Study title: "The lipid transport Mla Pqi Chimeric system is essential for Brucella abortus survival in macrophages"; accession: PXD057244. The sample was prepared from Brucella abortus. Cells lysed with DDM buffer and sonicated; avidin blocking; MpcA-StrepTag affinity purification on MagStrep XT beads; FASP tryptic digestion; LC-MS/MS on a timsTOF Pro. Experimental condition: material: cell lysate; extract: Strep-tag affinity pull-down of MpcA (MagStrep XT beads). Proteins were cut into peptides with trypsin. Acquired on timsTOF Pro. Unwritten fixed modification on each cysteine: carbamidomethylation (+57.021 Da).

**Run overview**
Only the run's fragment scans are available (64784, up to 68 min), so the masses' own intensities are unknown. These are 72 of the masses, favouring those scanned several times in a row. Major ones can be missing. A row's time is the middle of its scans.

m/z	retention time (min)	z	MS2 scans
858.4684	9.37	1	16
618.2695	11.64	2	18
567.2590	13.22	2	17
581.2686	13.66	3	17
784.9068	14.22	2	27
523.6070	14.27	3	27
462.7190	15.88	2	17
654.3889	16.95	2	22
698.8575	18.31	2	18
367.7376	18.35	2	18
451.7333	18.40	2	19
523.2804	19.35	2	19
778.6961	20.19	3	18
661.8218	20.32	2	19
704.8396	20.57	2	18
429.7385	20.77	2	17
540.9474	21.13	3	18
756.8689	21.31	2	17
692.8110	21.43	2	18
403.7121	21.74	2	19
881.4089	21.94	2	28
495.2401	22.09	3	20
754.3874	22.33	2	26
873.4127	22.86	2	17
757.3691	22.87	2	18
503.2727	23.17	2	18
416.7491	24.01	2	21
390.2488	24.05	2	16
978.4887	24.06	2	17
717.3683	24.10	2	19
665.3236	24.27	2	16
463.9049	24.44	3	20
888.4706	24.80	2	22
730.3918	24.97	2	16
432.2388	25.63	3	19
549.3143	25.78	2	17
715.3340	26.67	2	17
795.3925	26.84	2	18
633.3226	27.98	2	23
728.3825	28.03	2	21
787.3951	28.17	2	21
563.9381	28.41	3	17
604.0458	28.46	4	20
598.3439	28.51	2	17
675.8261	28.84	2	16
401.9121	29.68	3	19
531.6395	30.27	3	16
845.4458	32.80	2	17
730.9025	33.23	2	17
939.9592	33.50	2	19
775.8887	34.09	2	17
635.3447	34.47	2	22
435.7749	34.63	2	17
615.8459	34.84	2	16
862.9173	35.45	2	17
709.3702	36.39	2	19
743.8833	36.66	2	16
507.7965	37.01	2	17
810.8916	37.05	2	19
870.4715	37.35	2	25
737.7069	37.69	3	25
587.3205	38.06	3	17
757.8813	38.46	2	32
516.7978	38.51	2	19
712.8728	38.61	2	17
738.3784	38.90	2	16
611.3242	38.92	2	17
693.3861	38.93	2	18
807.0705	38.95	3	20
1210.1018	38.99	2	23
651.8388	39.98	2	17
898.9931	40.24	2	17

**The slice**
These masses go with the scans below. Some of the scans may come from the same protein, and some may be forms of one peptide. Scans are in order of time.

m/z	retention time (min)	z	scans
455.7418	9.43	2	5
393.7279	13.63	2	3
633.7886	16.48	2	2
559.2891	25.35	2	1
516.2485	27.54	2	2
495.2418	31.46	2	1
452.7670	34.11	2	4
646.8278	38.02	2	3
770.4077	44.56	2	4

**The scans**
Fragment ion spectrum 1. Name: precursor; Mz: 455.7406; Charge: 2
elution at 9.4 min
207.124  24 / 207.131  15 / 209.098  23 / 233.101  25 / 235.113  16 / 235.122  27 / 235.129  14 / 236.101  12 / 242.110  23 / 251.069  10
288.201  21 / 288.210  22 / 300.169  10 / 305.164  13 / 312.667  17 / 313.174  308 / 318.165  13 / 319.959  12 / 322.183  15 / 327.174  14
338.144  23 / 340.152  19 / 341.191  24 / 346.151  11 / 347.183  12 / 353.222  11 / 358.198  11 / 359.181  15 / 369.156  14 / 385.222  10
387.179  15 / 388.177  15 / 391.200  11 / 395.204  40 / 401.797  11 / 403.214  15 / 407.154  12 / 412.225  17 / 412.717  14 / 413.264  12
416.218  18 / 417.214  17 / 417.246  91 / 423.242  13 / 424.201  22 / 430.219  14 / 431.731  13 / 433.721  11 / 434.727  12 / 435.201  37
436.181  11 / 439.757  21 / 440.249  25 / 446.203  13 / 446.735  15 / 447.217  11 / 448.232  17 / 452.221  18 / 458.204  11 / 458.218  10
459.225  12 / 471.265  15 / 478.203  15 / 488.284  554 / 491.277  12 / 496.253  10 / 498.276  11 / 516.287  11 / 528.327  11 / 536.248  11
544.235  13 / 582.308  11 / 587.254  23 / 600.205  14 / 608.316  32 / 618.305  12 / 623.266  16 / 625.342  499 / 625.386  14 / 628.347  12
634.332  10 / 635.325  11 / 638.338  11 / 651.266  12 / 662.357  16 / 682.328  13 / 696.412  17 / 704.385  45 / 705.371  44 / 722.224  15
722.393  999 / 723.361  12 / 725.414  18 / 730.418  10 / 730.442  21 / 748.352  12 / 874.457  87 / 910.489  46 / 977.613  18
Top candidate: STPHAELR (99%)
Explained peaks:
* 722.39 = y6
* 488.28 = y4
* 625.34 = y5
* 313.17 = y5^2
* 417.25 = y3
* 704.39 = y6-H2O
* 705.37 = y6-NH3
* 435.20 = PHAE internal
* 608.32 = y5-NH3
* 338.14 = HAE internal
* 288.20 = y2
* 412.23 = y7^2
* 403.21 = y7-H2O^2
* 446.74 = parent-H2O^2

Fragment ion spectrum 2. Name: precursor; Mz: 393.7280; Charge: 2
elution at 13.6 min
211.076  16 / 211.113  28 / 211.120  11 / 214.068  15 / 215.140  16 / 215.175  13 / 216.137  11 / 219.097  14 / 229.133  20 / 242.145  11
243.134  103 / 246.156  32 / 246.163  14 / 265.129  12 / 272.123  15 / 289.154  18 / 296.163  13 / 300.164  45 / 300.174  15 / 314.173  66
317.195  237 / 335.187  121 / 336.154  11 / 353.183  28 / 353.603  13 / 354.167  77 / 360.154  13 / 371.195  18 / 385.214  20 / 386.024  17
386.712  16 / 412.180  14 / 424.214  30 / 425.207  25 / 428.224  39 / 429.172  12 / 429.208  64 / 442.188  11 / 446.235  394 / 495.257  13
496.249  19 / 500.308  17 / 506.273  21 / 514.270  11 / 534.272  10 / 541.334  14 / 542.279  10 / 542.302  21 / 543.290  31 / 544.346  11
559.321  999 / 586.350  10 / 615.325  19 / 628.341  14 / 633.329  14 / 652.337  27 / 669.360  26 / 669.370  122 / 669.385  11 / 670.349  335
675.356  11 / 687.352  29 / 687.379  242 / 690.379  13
Top candidate: VQLEAAR (99%)
Explained peaks:
* 559.32 = y5
* 446.24 = y4
* 670.35 = y6-NH3
* 687.38 = y6
* 317.20 = y3
* 669.37 = y6-H2O
* 335.19 = y6-H2O^2
* 243.13 = LE internal
* 314.17 = LEA internal
* 429.21 = y4-NH3
* 300.16 = y3-NH3
* 428.22 = y4-H2O
* 246.16 = y2
* 353.18 = QLE-H2O internal
* 229.13 = y2-NH3
* 385.21 = parent-NH3^2
* 371.20 = QLE internal
* 215.14 = LE-CO internal
* 272.12 = EAA internal
* 296.16 = LEA-H2O internal

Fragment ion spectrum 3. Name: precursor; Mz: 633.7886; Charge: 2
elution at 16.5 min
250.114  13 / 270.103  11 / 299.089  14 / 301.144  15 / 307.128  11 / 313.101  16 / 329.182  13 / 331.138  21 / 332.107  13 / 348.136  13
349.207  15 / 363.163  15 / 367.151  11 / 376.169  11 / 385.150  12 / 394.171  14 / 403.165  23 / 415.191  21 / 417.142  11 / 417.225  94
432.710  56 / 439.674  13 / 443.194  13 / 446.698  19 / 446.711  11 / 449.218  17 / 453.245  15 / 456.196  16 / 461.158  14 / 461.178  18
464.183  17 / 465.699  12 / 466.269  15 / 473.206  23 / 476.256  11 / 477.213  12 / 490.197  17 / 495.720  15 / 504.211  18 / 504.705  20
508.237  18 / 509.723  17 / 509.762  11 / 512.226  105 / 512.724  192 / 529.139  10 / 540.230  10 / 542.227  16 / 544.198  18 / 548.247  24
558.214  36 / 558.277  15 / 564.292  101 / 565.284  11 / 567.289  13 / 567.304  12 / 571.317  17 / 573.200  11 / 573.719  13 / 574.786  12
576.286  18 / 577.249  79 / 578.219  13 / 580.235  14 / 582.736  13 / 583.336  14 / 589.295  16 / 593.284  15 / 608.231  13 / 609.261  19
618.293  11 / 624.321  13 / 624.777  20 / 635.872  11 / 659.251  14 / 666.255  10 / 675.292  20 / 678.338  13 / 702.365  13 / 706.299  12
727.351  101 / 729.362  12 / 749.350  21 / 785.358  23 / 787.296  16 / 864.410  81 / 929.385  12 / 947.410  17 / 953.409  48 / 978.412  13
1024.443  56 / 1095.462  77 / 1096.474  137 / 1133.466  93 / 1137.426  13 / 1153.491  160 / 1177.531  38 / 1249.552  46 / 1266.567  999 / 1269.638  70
Top candidate: IECHYFQNR (99%)
Explained peaks:
* 1266.57 = parent
* 512.72 = y7^2
* 1153.49 = y8
* 512.23 = a4
* 727.35 = y5
* 564.29 = y4
* 417.23 = y3
* 864.41 = y6
* 577.25 = y8^2
* 1024.44 = y7
* 432.71 = y6^2
* 403.17 = b3
* 624.78 = parent-H2O^2
* 504.21 = y7-NH3^2
* 461.16 = CHY internal
* 608.23 = CHYF internal
* 978.41 = b7
* 385.15 = b3-H2O
* 540.23 = b4

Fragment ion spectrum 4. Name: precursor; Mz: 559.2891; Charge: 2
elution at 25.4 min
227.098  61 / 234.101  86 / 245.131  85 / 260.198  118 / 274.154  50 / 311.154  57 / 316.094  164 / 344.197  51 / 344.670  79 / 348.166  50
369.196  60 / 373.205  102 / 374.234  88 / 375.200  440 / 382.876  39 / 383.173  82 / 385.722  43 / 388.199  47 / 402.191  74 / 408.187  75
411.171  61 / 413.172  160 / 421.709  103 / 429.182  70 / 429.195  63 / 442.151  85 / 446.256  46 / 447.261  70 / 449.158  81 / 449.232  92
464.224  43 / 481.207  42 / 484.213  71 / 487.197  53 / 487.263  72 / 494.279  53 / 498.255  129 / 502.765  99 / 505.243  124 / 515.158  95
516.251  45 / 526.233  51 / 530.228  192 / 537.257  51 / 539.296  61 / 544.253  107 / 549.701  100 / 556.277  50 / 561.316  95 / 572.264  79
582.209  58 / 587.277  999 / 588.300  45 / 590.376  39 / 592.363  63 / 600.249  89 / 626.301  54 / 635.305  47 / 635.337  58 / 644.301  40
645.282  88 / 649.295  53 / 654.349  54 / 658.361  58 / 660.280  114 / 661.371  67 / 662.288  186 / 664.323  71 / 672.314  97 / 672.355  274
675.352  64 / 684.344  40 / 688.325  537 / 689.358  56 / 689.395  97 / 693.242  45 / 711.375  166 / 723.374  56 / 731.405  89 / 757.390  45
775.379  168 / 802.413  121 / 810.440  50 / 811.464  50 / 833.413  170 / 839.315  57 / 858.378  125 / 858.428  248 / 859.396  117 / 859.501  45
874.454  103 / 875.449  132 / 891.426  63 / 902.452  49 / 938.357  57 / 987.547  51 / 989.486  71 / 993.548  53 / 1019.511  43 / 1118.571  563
Top candidate: KMWPEADLK (90%)
Explained peaks:
* 672.36 = y6
* 858.43 = y7
* 858.38 = b7
* 260.20 = y2
* 672.31 = b5
* 989.49 = y8
* 429.20 = b3-NH3
* 654.35 = y6-H2O
* 446.26 = y4

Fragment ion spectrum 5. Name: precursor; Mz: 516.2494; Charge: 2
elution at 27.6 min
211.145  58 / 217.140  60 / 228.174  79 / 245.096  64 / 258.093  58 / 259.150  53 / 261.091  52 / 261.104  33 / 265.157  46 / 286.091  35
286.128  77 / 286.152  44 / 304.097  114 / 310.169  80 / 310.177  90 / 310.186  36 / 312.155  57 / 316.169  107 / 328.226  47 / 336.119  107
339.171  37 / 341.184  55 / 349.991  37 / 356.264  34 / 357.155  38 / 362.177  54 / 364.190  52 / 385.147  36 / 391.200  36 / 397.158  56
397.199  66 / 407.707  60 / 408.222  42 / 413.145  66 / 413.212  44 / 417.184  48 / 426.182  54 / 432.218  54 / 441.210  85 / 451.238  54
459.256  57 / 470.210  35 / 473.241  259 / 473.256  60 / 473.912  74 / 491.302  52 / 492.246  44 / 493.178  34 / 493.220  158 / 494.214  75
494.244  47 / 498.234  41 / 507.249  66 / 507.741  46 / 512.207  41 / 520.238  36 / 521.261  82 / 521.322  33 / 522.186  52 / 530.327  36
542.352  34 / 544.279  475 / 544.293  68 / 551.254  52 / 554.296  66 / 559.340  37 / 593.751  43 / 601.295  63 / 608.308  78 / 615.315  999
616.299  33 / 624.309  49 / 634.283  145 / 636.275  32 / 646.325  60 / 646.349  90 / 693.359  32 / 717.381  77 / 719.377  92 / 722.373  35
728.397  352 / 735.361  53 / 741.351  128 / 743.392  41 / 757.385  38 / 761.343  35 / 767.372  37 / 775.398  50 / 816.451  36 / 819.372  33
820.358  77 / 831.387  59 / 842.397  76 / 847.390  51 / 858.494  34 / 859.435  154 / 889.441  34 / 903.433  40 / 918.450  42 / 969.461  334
Top candidate: GDMIAAYYK (99%)
Explained peaks:
* 615.32 = y5
* 544.28 = y4
* 728.40 = y6
* 473.24 = y3
* 859.44 = y7
* 304.10 = b3
* 316.17 = MIA internal
* 310.18 = y2
* 507.25 = parent-H2O^2
* 417.18 = b4
* 470.21 = b5-H2O

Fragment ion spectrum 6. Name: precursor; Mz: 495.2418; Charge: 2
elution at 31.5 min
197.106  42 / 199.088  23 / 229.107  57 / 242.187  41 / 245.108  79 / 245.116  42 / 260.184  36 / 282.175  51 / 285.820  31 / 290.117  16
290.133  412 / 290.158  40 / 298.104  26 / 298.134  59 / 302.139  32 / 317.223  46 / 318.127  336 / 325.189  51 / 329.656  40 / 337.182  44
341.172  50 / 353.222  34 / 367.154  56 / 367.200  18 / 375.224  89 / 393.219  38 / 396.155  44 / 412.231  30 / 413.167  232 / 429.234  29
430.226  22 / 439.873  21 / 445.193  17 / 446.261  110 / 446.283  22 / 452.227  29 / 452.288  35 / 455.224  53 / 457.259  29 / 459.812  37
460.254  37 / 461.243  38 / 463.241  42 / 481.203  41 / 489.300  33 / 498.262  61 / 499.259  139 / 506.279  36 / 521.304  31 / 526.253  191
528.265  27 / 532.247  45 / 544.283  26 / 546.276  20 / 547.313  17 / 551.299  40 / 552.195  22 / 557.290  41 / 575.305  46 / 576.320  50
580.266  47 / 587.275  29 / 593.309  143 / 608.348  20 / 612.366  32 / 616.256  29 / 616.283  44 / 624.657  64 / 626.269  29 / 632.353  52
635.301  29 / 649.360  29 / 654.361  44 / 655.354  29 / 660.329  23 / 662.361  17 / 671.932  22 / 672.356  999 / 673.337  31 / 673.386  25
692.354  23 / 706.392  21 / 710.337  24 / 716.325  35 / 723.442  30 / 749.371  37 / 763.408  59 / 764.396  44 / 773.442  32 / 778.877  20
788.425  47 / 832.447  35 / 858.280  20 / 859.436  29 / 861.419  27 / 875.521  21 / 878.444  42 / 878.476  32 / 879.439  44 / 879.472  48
Top candidate: MWPEADLK (98%)
Explained peaks:
* 672.36 = y6
* 290.13 = a2
* 318.13 = b2
* 413.17 = PEAD internal
* 526.25 = PEADL internal
* 446.26 = y4
* 375.22 = y3
* 575.31 = y5
* 557.29 = y5-H2O
* 242.19 = y2-H2O
* 429.23 = y4-NH3

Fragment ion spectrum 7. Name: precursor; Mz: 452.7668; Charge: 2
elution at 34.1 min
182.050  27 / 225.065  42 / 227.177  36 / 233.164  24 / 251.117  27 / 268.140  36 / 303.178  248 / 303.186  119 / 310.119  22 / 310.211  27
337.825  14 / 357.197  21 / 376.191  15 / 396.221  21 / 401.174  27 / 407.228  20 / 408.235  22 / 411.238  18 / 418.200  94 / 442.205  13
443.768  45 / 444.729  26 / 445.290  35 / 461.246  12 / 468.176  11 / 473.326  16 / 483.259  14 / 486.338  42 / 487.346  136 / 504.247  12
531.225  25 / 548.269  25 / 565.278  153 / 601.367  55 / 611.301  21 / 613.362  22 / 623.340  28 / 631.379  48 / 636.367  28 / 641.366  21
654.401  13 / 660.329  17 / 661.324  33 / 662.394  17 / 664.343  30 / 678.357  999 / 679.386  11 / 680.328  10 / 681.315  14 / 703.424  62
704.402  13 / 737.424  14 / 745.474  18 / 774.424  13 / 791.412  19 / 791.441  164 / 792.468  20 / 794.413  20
Top candidate: IILFDQR (99%)
Explained peaks:
* 678.36 = y5
* 303.18 = y2
* 791.44 = y6
* 565.28 = y4
* 418.20 = y3
* 443.77 = parent-H2O^2
* 227.18 = b2
* 661.32 = y5-NH3
* 401.17 = y3-NH3
* 396.22 = y6^2
* 774.42 = y6-NH3
* 504.25 = LFDQ internal

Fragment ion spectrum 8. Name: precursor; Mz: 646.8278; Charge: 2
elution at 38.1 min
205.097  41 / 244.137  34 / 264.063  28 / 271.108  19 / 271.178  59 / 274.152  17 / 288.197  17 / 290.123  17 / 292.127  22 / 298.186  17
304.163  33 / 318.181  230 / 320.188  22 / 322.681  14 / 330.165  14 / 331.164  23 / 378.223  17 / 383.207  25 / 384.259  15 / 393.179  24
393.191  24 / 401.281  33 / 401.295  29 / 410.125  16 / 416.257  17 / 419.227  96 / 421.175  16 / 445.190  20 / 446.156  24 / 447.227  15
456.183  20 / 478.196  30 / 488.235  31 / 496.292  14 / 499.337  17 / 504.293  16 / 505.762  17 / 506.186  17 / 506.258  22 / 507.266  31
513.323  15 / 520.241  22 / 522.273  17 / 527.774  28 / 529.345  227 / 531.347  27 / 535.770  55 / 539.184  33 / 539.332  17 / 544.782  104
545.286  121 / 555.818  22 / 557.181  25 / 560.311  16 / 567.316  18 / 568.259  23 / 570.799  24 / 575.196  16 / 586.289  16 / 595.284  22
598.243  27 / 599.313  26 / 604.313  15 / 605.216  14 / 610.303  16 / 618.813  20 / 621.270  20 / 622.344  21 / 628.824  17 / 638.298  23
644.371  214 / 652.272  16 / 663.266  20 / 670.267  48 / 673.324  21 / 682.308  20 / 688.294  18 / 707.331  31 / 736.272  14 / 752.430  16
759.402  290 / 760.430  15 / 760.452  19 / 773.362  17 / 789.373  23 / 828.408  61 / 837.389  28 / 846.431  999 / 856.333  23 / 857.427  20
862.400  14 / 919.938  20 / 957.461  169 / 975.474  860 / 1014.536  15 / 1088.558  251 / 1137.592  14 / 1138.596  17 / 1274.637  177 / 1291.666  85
Top candidate: GFLESDDQLLR (99%)
Explained peaks:
* 846.43 = y7
* 975.47 = y8
* 759.40 = y6
* 1088.56 = y9
* 318.18 = b3
* 529.35 = y4
* 644.37 = y5
* 957.46 = y8-H2O
* 545.29 = y9^2 isotope
* 544.78 = y9^2
* 419.23 = a4
* 271.18 = y2-NH3
* 205.10 = b2
* 488.24 = y8^2
* 445.19 = LESD internal
* 384.26 = y3-NH3
* 447.23 = b4
* 330.17 = LES internal

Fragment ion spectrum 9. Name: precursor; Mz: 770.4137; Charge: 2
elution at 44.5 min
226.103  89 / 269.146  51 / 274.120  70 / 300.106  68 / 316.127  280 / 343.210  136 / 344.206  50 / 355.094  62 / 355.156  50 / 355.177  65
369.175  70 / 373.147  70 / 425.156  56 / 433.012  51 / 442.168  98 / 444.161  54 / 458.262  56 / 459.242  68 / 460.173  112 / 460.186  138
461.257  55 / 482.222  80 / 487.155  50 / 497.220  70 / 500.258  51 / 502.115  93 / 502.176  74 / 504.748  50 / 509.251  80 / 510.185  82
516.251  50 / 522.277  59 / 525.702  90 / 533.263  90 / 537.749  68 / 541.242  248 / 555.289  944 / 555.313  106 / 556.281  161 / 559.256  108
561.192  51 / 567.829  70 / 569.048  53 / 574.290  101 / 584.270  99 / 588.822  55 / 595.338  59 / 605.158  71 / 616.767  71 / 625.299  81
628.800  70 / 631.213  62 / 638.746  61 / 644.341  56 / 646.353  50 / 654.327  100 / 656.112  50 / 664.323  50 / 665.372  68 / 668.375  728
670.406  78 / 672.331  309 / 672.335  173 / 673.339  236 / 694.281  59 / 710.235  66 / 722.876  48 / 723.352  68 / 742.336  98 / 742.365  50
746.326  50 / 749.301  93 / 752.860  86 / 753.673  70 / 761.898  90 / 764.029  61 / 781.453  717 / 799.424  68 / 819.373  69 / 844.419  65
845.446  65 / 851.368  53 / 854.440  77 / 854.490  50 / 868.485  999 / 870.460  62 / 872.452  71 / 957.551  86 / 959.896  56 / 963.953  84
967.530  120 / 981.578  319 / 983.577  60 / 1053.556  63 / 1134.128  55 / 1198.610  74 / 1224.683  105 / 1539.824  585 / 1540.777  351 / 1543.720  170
Top candidate: WEGSVISLLPDPAR (99%)
Explained peaks:
* 868.49 = y8
* 555.29 = y5
* 668.38 = y6
* 781.45 = y7
* 1539.82 = parent
* 981.58 = y9
* 316.13 = b2
* 541.24 = b5-H2O
* 672.34 = b6
* 460.19 = b4
* 343.21 = y3
* 967.53 = b9-H2O
* 559.26 = b5
* 1224.68 = y12
* 654.33 = b6-H2O
* 442.17 = b4-H2O
* 761.90 = parent-NH3^2
* 854.44 = b8-H2O
* 872.45 = b8
* 373.15 = b3
* 644.34 = a6

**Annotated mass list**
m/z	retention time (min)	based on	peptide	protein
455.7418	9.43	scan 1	STPHAELR	pip
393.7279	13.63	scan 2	VQLEAAR	pip
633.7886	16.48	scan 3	IECHYFQNR	pip
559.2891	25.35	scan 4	KMWPEADLK	pip
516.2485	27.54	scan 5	GDMIAAYYK	pip
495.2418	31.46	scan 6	MWPEADLK	pip
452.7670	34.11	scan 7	IILFDQR	pip
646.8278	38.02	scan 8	GFLESDDQLLR	pip
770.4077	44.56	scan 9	WEGSVISLLPDPAR	pip

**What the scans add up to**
- Scans 1, 2, 3, 4, 5, 6, 7, 8 and 9: 9 peptides of Proline iminopeptidase (pip, Q57F44). These scans cover residues 65-71, 76-83, 174-182, 191-197, 202-215, 231-250 and 281-289 of its 316 residues.